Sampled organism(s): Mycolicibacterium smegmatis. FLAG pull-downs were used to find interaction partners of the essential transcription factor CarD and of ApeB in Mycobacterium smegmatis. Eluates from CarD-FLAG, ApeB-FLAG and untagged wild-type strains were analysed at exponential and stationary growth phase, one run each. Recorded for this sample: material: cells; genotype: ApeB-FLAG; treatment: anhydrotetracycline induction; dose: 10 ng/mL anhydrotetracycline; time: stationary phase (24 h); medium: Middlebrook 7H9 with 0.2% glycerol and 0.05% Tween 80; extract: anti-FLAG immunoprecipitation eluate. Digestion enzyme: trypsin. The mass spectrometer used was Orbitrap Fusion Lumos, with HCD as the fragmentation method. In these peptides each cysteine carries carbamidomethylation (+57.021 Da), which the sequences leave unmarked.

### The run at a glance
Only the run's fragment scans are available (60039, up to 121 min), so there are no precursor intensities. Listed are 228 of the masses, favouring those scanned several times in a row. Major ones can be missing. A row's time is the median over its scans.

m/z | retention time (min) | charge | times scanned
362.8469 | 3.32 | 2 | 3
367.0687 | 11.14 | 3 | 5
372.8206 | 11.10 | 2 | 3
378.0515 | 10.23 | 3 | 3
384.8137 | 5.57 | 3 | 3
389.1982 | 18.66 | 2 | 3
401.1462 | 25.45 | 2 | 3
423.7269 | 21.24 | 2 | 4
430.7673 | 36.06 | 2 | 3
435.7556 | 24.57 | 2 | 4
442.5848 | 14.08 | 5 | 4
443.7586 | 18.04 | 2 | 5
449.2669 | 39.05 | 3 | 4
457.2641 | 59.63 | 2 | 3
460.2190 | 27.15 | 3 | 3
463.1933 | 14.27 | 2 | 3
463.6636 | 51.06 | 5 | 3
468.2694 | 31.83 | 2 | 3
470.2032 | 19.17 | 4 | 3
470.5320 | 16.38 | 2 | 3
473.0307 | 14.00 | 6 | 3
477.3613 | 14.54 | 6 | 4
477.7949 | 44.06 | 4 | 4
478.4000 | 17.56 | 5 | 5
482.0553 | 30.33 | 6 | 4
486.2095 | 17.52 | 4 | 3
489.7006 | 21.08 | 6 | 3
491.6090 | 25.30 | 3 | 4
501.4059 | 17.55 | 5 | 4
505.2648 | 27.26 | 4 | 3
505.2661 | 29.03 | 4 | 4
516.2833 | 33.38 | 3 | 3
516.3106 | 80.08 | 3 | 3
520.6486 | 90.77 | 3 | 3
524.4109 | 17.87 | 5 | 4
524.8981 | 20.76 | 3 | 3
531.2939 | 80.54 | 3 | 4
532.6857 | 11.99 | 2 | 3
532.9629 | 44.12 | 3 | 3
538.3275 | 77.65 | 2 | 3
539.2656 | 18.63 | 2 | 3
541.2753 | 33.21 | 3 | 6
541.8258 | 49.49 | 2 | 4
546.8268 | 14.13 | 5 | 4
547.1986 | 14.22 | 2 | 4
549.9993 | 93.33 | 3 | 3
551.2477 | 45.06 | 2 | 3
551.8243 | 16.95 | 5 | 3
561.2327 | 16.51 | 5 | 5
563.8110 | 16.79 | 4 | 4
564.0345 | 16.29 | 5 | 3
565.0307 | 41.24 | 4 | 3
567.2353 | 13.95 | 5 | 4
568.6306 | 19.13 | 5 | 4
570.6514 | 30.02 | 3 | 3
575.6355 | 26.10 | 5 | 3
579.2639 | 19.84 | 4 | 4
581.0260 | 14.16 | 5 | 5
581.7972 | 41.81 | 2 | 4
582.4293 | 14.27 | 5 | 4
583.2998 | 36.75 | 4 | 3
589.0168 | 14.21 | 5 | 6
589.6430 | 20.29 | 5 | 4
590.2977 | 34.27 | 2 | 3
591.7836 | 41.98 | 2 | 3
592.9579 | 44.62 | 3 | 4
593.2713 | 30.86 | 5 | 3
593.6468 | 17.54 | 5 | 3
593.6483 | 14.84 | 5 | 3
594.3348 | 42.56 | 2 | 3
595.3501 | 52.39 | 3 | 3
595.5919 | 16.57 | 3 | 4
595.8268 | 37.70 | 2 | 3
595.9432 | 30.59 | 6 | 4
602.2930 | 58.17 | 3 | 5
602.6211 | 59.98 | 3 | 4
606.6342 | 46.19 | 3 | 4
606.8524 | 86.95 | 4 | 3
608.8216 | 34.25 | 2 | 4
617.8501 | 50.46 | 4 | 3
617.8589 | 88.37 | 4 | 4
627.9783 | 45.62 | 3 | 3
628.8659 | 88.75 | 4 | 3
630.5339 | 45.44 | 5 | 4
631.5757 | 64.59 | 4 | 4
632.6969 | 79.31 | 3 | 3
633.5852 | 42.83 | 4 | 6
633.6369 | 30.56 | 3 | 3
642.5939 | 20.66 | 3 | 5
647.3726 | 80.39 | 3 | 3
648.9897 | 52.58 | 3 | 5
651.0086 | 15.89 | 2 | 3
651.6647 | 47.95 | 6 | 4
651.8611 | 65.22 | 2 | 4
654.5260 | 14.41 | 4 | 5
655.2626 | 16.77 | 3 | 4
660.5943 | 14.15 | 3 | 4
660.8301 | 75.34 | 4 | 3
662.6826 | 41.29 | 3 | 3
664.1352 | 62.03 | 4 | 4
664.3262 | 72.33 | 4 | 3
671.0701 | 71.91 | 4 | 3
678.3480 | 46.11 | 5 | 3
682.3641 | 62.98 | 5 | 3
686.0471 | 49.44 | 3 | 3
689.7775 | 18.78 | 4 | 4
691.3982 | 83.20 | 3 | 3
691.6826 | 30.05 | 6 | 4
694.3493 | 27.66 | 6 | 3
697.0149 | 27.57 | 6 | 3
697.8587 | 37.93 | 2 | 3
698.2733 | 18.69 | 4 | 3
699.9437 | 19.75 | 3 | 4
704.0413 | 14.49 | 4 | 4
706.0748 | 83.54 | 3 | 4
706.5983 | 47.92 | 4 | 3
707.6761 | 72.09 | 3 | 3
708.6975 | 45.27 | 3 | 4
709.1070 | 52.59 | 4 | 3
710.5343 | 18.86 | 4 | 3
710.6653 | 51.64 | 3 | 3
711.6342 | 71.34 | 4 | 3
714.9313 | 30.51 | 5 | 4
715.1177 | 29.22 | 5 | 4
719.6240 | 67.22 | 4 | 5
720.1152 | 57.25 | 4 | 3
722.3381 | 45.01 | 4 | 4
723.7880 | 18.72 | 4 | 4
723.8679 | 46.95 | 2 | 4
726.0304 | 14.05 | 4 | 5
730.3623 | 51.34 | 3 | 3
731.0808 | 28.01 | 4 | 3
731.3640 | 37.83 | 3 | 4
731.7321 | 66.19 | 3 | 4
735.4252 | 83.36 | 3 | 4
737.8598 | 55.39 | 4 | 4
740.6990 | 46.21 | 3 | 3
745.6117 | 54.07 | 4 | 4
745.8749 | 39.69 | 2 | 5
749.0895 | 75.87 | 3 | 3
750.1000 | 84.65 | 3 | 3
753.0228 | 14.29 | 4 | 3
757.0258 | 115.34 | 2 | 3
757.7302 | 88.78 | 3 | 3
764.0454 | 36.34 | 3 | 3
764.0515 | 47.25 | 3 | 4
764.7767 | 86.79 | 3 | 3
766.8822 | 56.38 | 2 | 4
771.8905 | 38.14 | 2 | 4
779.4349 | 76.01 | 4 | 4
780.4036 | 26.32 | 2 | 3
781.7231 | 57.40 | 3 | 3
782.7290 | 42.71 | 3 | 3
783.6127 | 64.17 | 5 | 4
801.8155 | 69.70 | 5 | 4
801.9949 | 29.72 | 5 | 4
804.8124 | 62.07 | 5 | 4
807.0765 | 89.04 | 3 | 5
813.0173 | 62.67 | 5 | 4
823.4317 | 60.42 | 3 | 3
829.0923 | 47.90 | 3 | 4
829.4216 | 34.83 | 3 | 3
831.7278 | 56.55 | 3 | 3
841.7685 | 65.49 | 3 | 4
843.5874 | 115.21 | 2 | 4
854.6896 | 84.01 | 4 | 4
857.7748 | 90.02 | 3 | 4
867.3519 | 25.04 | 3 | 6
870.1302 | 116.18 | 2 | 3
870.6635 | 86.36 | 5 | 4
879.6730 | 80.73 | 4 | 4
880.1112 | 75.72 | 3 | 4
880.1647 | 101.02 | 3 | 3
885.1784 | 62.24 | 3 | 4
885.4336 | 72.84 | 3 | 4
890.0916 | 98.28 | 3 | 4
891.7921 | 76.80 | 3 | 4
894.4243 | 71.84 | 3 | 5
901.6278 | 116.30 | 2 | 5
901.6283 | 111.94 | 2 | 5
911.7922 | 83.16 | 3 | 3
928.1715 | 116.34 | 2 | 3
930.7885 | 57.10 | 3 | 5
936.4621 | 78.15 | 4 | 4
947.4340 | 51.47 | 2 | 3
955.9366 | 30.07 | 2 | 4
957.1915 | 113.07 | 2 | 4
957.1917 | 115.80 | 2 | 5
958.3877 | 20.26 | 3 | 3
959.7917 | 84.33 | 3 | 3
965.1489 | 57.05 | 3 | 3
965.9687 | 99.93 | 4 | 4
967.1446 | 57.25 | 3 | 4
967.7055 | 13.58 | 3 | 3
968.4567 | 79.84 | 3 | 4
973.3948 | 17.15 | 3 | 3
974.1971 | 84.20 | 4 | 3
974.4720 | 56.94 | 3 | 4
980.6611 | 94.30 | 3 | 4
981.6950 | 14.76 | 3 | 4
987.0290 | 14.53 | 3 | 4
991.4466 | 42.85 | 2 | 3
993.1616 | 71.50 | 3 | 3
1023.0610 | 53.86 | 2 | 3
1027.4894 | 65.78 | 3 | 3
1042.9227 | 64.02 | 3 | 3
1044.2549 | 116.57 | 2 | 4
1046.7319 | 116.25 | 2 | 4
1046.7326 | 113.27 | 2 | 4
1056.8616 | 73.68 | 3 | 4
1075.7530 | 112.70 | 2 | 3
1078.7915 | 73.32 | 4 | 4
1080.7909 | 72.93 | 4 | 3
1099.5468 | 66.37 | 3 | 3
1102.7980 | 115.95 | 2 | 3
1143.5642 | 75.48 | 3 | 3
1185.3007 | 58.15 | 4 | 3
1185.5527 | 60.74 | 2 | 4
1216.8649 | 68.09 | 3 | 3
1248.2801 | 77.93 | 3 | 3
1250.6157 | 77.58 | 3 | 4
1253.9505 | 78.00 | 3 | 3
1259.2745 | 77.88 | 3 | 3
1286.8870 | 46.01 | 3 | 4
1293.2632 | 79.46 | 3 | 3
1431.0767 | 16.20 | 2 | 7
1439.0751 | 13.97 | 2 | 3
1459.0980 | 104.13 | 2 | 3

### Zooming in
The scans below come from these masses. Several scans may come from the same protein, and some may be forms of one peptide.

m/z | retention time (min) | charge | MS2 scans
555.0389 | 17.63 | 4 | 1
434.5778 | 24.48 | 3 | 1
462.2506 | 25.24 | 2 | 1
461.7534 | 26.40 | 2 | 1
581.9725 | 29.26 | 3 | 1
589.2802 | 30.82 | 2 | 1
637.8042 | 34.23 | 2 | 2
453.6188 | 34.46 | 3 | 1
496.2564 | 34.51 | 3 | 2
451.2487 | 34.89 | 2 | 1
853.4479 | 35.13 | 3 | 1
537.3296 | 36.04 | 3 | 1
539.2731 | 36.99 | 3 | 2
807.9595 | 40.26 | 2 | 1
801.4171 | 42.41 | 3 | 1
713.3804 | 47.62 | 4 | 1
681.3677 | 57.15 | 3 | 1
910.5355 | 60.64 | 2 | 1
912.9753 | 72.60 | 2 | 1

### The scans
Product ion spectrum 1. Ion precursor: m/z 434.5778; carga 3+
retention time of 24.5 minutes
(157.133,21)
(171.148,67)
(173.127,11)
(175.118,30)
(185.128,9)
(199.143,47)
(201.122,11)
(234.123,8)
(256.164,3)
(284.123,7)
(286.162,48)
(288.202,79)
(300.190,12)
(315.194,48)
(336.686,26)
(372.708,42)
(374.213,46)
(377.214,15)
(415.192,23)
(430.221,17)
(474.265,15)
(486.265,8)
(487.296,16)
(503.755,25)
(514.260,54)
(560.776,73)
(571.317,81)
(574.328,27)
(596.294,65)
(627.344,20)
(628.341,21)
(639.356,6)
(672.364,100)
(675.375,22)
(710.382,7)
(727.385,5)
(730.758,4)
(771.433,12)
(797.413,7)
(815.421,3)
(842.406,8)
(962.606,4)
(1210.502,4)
Assignments: [(175.118, "y1"), (374.213, "y3"), (415.192, "b3"), (486.265, "a4"), (487.296, "y4"), (514.260, "b4"), (574.328, "y5"), (627.344, "b5"), (675.375, "y6"), (710.382, "b6-H2O"), (771.433, "y7-NH3"), (797.413, "b7-H2O"), (815.421, "b7")]
Candidate: REEVLTSLAQR [99%]
From: NADP-dependent 3-hydroxy acid dehydrogenase YdfG (MSMEI_4605, I7GCS8)

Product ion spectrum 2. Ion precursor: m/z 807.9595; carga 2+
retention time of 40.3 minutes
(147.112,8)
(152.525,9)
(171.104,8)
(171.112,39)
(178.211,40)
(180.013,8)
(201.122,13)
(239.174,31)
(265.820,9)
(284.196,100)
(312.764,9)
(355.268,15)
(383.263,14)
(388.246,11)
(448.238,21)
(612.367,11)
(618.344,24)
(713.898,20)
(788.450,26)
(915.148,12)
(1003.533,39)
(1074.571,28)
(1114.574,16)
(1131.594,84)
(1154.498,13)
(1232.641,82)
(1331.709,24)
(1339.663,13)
Assignments: [(147.112, "y1"), (171.112, "b2"), (201.122, "y2-NH3"), (284.196, "b3"), (355.268, "a4"), (383.263, "b4"), (448.238, "y4"), (612.367, "b7"), (618.344, "y6"), (713.898, "y15-H2O^2+"), (788.450, "y8"), (1003.533, "y10"), (1074.571, "y11"), (1114.574, "y12-NH3"), (1131.594, "y12"), (1232.641, "y13"), (1331.709, "y14")]
Candidate: VAIVTGANTGLGLETAK [99%]
From: Short-chain dehydrogenase/reductase SDR (MSMEI_0857, I7FX58)

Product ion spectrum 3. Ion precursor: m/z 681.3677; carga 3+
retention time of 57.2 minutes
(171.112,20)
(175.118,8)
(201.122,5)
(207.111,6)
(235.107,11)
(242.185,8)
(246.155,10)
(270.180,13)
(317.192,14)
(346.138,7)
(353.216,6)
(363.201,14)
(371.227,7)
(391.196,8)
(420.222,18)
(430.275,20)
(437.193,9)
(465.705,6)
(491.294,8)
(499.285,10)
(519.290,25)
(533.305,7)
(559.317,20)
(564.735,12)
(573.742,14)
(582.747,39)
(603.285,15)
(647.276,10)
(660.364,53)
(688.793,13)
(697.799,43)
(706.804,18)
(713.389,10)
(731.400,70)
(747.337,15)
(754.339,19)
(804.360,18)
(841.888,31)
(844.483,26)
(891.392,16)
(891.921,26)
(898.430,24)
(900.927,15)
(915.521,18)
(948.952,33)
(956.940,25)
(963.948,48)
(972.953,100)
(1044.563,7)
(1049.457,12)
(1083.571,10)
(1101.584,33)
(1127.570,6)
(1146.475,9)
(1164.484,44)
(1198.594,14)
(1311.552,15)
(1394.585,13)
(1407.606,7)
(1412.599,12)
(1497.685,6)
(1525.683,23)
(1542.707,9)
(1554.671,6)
Assignments: [(171.112, "b2"), (175.118, "y1"), (242.185, "a3"), (246.155, "y2"), (270.180, "b3"), (317.192, "y3"), (353.216, "b4-H2O"), (371.227, "b4"), (430.275, "y4"), (499.285, "b6"), (559.317, "y5"), (660.364, "y6"), (713.389, "y7-H2O"), (731.400, "y7"), (844.483, "y8"), (915.521, "y9"), (1044.563, "y10"), (1083.571, "y11-H2O"), (1101.584, "y11"), (1127.570, "b12"), (1198.594, "b13")]
Candidate: AVVTGASQNIGEALATELAAR [99%]
From: NADP-dependent 3-hydroxy acid dehydrogenase YdfG (MSMEI_4605, I7GCS8)

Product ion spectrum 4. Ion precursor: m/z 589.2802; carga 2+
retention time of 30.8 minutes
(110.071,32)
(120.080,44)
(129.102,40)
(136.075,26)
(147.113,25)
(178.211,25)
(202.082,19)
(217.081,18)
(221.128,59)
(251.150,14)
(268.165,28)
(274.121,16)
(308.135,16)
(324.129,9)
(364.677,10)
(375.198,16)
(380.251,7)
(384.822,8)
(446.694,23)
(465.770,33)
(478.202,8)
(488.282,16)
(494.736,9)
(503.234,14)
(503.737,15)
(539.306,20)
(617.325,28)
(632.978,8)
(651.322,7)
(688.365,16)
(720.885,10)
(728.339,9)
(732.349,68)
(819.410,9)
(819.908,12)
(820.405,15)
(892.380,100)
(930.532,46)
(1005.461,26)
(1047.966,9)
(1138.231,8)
Assignments: [(268.165, "b3-H2O"), (375.198, "y3"), (446.694, "y7^2+"), (488.282, "y4"), (503.234, "y8^2+"), (503.737, "y8^2+ isotope"), (617.325, "y5"), (732.349, "y6"), (892.380, "y7"), (1005.461, "y8")]
Candidate: ATLCDELAER [99%]
From: NADP-dependent 3-hydroxy acid dehydrogenase YdfG (MSMEI_4605, I7GCS8)

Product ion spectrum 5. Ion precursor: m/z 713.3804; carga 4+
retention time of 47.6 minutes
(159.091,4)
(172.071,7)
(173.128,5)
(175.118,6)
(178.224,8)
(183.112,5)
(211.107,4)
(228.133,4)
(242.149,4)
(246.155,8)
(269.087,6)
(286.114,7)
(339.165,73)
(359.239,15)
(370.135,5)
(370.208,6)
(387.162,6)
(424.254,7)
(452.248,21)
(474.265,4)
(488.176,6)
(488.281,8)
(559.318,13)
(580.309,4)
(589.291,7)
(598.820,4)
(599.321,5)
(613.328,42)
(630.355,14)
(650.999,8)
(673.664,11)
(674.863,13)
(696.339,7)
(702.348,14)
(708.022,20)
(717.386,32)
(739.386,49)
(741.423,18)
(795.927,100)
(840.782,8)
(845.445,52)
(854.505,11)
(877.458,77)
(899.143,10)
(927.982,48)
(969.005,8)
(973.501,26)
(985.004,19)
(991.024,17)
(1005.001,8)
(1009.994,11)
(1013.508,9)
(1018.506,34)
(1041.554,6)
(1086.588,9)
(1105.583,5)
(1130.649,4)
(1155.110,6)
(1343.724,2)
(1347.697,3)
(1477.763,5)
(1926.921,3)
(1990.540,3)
Assignments: [(175.118, "y1"), (246.155, "y2"), (359.239, "y3"), (474.265, "y4"), (589.291, "y5"), (991.024, "y17^2+"), (1041.554, "y18^2+"), (1105.583, "y19^2+"), (1155.110, "y20^2+")]
Candidate: GVGTQVVQTPVHRPVELTSLYDDLAR [90%]
From: GntR-family transcriptional regulator (MSMEI_4541, I7FHZ3)

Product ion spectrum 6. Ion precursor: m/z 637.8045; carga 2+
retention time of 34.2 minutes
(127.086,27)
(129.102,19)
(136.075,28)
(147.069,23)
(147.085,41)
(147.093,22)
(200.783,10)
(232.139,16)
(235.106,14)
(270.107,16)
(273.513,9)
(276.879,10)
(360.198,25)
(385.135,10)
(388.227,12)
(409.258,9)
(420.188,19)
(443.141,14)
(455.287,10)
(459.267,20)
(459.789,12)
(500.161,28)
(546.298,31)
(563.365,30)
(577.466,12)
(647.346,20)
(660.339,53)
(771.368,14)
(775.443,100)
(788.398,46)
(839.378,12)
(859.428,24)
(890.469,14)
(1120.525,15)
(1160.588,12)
Assignments: [(127.086, "a2"), (129.102, "y1-H2O"), (270.107, "b3"), (385.135, "b4"), (388.227, "y6^2+"), (443.141, "internal PDDD"), (500.161, "b5"), (563.365, "y4"), (775.443, "y6"), (890.469, "y7"), (1120.525, "y9")]
Candidate: GPDDDPDFLRK [99%]
From: Uncharacterized protein (MSMEG_0976, A0QR40)

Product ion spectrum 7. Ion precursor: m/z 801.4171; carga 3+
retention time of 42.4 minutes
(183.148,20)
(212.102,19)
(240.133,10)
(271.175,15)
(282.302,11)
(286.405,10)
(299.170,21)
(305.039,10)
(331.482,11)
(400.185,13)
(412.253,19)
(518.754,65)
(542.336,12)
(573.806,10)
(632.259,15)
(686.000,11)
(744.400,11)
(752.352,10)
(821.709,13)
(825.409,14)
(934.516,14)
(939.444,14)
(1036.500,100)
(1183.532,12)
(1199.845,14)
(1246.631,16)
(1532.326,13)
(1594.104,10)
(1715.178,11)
Assignments: [(212.102, "internal PN"), (271.175, "a4"), (299.170, "b4"), (412.253, "b5"), (518.754, "y10^2+"), (825.409, "y8"), (939.444, "y9"), (1036.500, "y10"), (1246.631, "y12")]
Candidate: AGGILISGSAAGNSPIPNNATYAASK [60%]
From: NADP-dependent 3-hydroxy acid dehydrogenase YdfG (MSMEI_4605, I7GCS8), if the peptide is right

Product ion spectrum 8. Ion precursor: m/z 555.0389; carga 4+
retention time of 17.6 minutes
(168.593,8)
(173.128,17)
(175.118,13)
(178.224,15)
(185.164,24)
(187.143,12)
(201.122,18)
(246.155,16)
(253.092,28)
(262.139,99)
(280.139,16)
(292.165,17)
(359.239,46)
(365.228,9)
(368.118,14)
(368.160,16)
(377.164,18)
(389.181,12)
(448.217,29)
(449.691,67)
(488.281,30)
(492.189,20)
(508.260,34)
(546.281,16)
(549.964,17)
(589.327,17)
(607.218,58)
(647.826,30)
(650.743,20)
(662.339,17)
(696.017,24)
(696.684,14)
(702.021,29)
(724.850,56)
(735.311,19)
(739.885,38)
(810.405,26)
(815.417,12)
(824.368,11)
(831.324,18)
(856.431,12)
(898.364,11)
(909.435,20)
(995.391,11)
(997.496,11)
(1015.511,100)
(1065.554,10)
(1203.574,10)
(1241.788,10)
Assignments: [(175.118, "y1"), (187.143, "a2"), (246.155, "y2"), (280.139, "internal AAH"), (359.239, "y3"), (488.281, "y4"), (508.260, "y10^2+"), (589.327, "y5"), (647.826, "y13^2+"), (702.021, "y21^3+"), (739.885, "y15^2+"), (810.405, "b8"), (856.431, "b18-H2O^2+"), (997.496, "y10-H2O"), (1015.511, "y10"), (1065.554, "b11")]
Candidate: LTGHQTTALAAHPGASNTELAR [99%]
From: Short-chain dehydrogenase/reductase SDR (MSMEI_0857, I7FX58)

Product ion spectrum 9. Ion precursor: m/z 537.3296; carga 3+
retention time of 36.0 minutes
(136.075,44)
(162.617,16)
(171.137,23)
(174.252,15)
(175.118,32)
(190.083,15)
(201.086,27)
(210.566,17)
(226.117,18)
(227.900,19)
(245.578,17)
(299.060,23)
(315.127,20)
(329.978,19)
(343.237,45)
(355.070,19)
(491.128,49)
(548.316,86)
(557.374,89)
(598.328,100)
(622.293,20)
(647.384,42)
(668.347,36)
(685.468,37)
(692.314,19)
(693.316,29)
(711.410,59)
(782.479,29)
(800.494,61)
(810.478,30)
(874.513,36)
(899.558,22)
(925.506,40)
Assignments: [(175.118, "y1"), (343.237, "y6^2+"), (557.374, "y5"), (598.328, "b5"), (685.468, "y6"), (711.410, "b6"), (782.479, "y7-H2O"), (800.494, "y7"), (810.478, "b7"), (899.558, "y8"), (925.506, "b8")]
Candidate: RAIQELVDKGLLVR [90%]
From: GntR-family transcriptional regulator (MSMEI_4541, I7FHZ3)

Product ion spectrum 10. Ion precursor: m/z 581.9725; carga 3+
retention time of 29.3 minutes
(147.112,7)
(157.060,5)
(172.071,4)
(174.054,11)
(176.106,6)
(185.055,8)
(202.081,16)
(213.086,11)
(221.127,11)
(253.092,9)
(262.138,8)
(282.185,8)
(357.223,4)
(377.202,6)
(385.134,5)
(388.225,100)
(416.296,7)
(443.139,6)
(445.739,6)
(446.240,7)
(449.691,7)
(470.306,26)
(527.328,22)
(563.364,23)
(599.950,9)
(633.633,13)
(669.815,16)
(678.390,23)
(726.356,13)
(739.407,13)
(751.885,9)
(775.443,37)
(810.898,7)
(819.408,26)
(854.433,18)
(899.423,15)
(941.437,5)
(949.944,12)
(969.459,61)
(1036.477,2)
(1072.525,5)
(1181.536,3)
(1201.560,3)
Against scan 6, this peptide measures about 469.30 Da heavier. Recurring here: that scan's y4, y6 and y6^2+. Moved by the same mass: scan 6's b3 to 739.407 (b7 here), b4 to 854.433 (b8 here), b5 to 969.459 (b9 here).
Assignments: [(147.112, "y1"), (213.086, "internal PD"), (282.185, "y4^2+"), (357.223, "b3"), (385.134, "internal GPDD"), (388.225, "y6^2+"), (416.296, "y3"), (443.139, "internal PDDD"), (445.739, "y7^2+"), (470.306, "b4"), (527.328, "b5"), (563.364, "y4"), (678.390, "y5"), (739.407, "b7"), (775.443, "y6"), (854.433, "b8"), (969.459, "b9"), (1181.536, "b11")]
Candidate: TRVIGPDDDPDFLRK [99%]
From: Uncharacterized protein (MSMEG_0976, A0QR40)

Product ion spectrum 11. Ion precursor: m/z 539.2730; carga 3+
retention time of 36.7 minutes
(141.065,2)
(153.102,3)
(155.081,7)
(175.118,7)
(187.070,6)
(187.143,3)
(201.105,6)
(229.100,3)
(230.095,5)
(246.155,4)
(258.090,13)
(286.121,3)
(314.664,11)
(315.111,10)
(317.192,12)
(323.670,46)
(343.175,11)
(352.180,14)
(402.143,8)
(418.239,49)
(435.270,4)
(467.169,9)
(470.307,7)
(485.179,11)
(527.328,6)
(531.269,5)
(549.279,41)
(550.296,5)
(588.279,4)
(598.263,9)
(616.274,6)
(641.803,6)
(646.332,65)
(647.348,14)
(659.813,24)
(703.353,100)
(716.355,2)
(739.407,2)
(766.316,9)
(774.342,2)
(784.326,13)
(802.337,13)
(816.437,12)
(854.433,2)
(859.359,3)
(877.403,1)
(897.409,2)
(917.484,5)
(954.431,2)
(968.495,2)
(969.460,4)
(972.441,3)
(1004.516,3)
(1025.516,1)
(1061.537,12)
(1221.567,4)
Relative to scan 10, this peptide measures about 128.10 Da lighter. Shared peaks include scan 10's b4, b5, b7, b8 and b9. Shifted by that mass: that scan's y4 to 435.270 (y3 here), y5 to 550.296 (y4 here), y6 to 647.348 (y5 here).
Assignments: [(175.118, "y1"), (418.239, "y3-NH3"), (435.270, "y3"), (470.307, "b4"), (527.328, "b5"), (550.296, "y4"), (647.348, "y5"), (739.407, "b7"), (854.433, "b8"), (877.403, "y7"), (969.460, "b9")]
Candidate: TRVIGPDDDPDFLR [99%]
From: Uncharacterized protein (MSMEG_0976, A0QR40)
Likely interfering peptide: ADLPCGSTIGPMTAAR, 3+, precursor 539.93. Ions: b2 187.070, y2 246.155, y3 317.192, y5 549.279, y6 646.332, y7 703.353, b8 802.337, y8 816.437, y9 917.484, b10 972.441, y10 1004.516, y11 1061.537, y12 1221.567

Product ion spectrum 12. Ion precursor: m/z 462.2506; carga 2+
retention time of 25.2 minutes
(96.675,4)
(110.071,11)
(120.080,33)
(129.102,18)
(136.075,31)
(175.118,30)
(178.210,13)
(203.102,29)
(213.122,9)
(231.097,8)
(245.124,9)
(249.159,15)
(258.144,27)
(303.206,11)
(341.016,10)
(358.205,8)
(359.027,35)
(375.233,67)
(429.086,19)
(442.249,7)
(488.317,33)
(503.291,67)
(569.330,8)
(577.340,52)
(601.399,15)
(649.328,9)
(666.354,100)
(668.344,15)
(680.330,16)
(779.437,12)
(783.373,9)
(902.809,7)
Assignments: [(136.075, "imm(Y)"), (175.118, "y1"), (258.144, "b3"), (358.205, "y3-NH3"), (375.233, "y3"), (503.291, "y4"), (649.328, "y5-NH3"), (666.354, "y5"), (779.437, "y6")]
Candidate: SGLYQSLR [99%]
From: GntR-family transcriptional regulator (MSMEI_4541, I7FHZ3)

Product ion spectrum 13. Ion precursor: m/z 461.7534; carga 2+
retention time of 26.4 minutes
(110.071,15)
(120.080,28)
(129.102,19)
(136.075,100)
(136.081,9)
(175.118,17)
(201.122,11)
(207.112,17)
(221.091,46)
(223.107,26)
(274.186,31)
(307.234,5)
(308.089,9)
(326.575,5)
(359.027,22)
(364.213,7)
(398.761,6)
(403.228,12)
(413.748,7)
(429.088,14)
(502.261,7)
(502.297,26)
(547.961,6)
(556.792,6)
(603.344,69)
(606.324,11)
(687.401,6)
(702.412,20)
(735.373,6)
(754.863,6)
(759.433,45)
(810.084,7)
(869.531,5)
Assignments: [(136.075, "imm(Y)"), (175.118, "y1"), (201.122, "internal VT"), (221.091, "b2"), (274.186, "y2"), (403.228, "y3"), (502.261, "b5-H2O"), (502.297, "y4"), (603.344, "y5"), (702.412, "y6"), (759.433, "y7")]
Candidate: YGVTVEVR [99%]
From: NADP-dependent 3-hydroxy acid dehydrogenase YdfG (MSMEI_4605, I7GCS8)

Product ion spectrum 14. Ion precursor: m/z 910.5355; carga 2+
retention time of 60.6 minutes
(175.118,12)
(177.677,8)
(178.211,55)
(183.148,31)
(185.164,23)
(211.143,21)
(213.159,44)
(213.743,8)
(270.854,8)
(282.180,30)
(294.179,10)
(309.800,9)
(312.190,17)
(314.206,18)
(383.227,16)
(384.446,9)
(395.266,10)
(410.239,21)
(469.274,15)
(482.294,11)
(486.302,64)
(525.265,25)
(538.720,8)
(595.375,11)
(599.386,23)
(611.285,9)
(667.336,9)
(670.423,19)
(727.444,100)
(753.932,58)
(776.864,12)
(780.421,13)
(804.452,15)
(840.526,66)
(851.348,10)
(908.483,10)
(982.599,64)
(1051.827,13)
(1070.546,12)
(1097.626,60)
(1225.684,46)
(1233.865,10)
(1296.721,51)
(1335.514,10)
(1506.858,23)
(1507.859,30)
Assignments: [(175.118, "y1"), (183.148, "internal PL-CO"), (185.164, "a2"), (211.143, "internal PL"), (213.159, "b2"), (282.180, "internal PLA"), (294.179, "internal TPL-H2O"), (312.190, "internal TPL"), (314.206, "b3"), (383.227, "internal TPLA"), (410.239, "internal PLAQ"), (469.274, "y4-NH3"), (486.302, "y4"), (525.265, "internal PLAQD"), (595.375, "b6"), (599.386, "y5"), (670.423, "y6"), (727.444, "y7"), (753.932, "y15^2+"), (804.452, "y16^2+"), (840.526, "y8"), (982.599, "y10"), (1097.626, "y11"), (1225.684, "y12"), (1296.721, "y13"), (1506.858, "y15"), (1507.859, "y15 isotope")]
Candidate: LVTPLAQDAALGALPTLR [99%]
From: Short-chain dehydrogenase/reductase SDR (MSMEI_0857, I7FX58)

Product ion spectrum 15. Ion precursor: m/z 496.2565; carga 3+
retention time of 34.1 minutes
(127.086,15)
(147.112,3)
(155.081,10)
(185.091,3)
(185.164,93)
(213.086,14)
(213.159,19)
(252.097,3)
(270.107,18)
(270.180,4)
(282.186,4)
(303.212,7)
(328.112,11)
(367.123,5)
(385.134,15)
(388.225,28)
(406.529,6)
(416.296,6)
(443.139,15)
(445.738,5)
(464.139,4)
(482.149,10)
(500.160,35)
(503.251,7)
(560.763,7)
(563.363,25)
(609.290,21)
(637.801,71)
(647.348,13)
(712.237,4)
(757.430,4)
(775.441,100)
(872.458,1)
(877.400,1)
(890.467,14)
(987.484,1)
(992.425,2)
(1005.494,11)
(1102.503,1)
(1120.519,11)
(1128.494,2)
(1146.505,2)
Compared with scan 6, the neutral mass is about 212.15 Da heavier. Shared peaks include that scan's y4, y6, y6^2+, y7 and y9.
Assignments: [(127.086, "internal GP-CO"), (147.112, "y1"), (155.081, "internal GP"), (185.091, "internal PD-CO"), (185.164, "a2"), (213.086, "internal PD"), (213.159, "b2"), (270.107, "internal GPD"), (270.180, "b3"), (282.186, "y4^2+"), (303.212, "y2"), (328.112, "internal PDD"), (385.134, "internal GPDD"), (388.225, "y6^2+"), (406.529, "y10^3+"), (416.296, "y3"), (443.139, "internal PDDD"), (445.738, "y7^2+"), (503.251, "y8^2+"), (560.763, "y9^2+"), (563.363, "y4"), (609.290, "y10^2+"), (637.801, "y11^2+"), (757.430, "y6-H2O"), (775.441, "y6"), (872.458, "y7-H2O"), (890.467, "y7"), (987.484, "y8-H2O"), (1005.494, "y8"), (1102.503, "y9-H2O"), (1120.519, "y9")]
Candidate: VIGPDDDPDFLRK [99%]
From: Uncharacterized protein (MSMEG_0976, A0QR40)

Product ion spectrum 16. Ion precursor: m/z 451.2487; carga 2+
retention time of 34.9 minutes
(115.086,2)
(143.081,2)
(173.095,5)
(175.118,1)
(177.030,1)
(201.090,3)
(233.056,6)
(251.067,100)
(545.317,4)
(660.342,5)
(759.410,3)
Assignments: [(115.086, "a2"), (143.081, "b2"), (175.118, "y1"), (545.317, "y4"), (660.342, "y5"), (759.410, "y6")]
Candidate: AAVDWIAR [90%]
From: Short-chain dehydrogenase/reductase SDR (MSMEI_0857, I7FX58)

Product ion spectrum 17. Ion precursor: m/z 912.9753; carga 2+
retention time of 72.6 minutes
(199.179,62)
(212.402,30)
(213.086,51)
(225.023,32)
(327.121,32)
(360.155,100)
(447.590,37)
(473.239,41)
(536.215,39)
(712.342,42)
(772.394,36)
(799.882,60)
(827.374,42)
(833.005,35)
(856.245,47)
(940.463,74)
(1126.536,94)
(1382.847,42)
Assignments: [(199.179, "a2"), (213.086, "internal PD"), (360.155, "internal PDF"), (473.239, "internal IPDF"), (712.342, "y6"), (772.394, "internal PDFLWI"), (799.882, "y13^2+"), (827.374, "y7"), (940.463, "y8"), (1126.536, "y9")]
Candidate: LIPDFLWIDTEYTAK [90%]
From: NADP-dependent 3-hydroxy acid dehydrogenase YdfG (MSMEI_4605, I7GCS8)

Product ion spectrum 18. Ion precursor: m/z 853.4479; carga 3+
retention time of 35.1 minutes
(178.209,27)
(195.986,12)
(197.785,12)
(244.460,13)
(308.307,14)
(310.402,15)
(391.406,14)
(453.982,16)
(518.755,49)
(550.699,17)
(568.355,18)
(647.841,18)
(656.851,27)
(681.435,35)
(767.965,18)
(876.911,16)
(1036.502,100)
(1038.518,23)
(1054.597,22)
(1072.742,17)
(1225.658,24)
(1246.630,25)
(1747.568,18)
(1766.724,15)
Assignments: [(518.755, "y10^2+"), (568.355, "b6"), (647.841, "b15-H2O^2+"), (656.851, "b15^2+"), (681.435, "b7"), (1036.502, "y10"), (1054.597, "b12"), (1225.658, "b14"), (1246.630, "y12")]
Candidate: RAGGILISGSAAGNSPIPNNATYAASK [60%]
From: NADP-dependent 3-hydroxy acid dehydrogenase YdfG (MSMEI_4605, I7GCS8), if the peptide is right

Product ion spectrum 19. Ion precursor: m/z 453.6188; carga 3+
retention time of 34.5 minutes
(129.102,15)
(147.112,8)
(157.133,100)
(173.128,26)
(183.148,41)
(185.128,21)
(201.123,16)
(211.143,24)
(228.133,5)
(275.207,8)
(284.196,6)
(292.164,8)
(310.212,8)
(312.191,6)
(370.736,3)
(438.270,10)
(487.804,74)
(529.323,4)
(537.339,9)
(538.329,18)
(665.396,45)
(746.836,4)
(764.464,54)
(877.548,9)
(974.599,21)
Assignments: [(129.102, "y1-H2O"), (147.112, "y1"), (157.133, "a2"), (173.128, "internal VT-CO"), (183.148, "internal PI-CO"), (185.128, "b2"), (201.123, "internal VT"), (211.143, "internal PI"), (228.133, "internal VGA"), (275.207, "y2"), (284.196, "b3"), (292.164, "internal YK"), (310.212, "internal PIV"), (312.191, "internal TPI"), (438.270, "y3"), (487.804, "y9^2+"), (529.323, "y10-H2O^2+"), (537.339, "y4"), (538.329, "y10^2+"), (665.396, "y6"), (764.464, "y7"), (877.548, "y8"), (974.599, "y9")]
Candidate: AIVTPIVGAVYKK [99%]
From: NADP-dependent 3-hydroxy acid dehydrogenase YdfG (MSMEI_4605, I7GCS8)

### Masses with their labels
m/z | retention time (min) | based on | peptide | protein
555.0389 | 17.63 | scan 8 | LTGHQTTALAAHPGASNTELAR | Short-chain dehydrogenase/reductase SDR (I7FX58)
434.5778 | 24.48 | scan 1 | REEVLTSLAQR | NADP-dependent 3-hydroxy acid dehydrogenase YdfG (I7GCS8)
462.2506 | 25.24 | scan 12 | SGLYQSLR | GntR-family transcriptional regulator (I7FHZ3)
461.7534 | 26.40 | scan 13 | YGVTVEVR | NADP-dependent 3-hydroxy acid dehydrogenase YdfG (I7GCS8)
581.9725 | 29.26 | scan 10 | TRVIGPDDDPDFLRK | Uncharacterized protein (A0QR40)
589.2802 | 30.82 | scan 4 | ATLCDELAER | NADP-dependent 3-hydroxy acid dehydrogenase YdfG (I7GCS8)
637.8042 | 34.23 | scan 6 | GPDDDPDFLRK | Uncharacterized protein (A0QR40)
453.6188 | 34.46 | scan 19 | AIVTPIVGAVYKK | NADP-dependent 3-hydroxy acid dehydrogenase YdfG (I7GCS8)
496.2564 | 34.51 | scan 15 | VIGPDDDPDFLRK | Uncharacterized protein (A0QR40)
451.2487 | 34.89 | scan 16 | AAVDWIAR | Short-chain dehydrogenase/reductase SDR (I7FX58)
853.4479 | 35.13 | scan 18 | RAGGILISGSAAGNSPIPNNATYAASK (uncertain) | NADP-dependent 3-hydroxy acid dehydrogenase YdfG (I7GCS8), if the peptide is right
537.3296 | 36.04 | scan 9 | RAIQELVDKGLLVR | GntR-family transcriptional regulator (I7FHZ3)
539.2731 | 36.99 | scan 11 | TRVIGPDDDPDFLR | Uncharacterized protein (A0QR40)
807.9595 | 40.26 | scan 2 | VAIVTGANTGLGLETAK | Short-chain dehydrogenase/reductase SDR (I7FX58)
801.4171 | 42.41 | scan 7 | AGGILISGSAAGNSPIPNNATYAASK (uncertain) | NADP-dependent 3-hydroxy acid dehydrogenase YdfG (I7GCS8), if the peptide is right
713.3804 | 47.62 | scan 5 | GVGTQVVQTPVHRPVELTSLYDDLAR | GntR-family transcriptional regulator (I7FHZ3)
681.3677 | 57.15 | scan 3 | AVVTGASQNIGEALATELAAR | NADP-dependent 3-hydroxy acid dehydrogenase YdfG (I7GCS8)
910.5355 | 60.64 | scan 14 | LVTPLAQDAALGALPTLR | Short-chain dehydrogenase/reductase SDR (I7FX58)
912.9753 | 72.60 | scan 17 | LIPDFLWIDTEYTAK | NADP-dependent 3-hydroxy acid dehydrogenase YdfG (I7GCS8)

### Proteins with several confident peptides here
- Scans 1, 3, 4, 13, 17 and 19: 6 peptides of NADP-dependent 3-hydroxy acid dehydrogenase YdfG (MSMEI_4605, I7GCS8). These scans cover residues 12-32, 42-52, 57-64, 75-84, 206-220 and 252-264 of its 268 residues. Scans 7 and 18 may belong here too.
- Scans 2, 8, 14 and 16: 4 peptides of Short-chain dehydrogenase/reductase SDR (MSMEI_0857, I7FX58). These scans cover residues 16-32, 53-60, 194-215 and 224-241 of its 305 residues.
- Scans 5, 9 and 12: 3 peptides of GntR-family transcriptional regulator (MSMEI_4541, I7FHZ3). These scans cover residues 59-72, 75-100 and 168-175 of its 245 residues.
- Scans 6, 10, 11 and 15: 4 peptides of Uncharacterized protein (MSMEG_0976, A0QR40). These scans cover residues 30-44 of its 54 residues.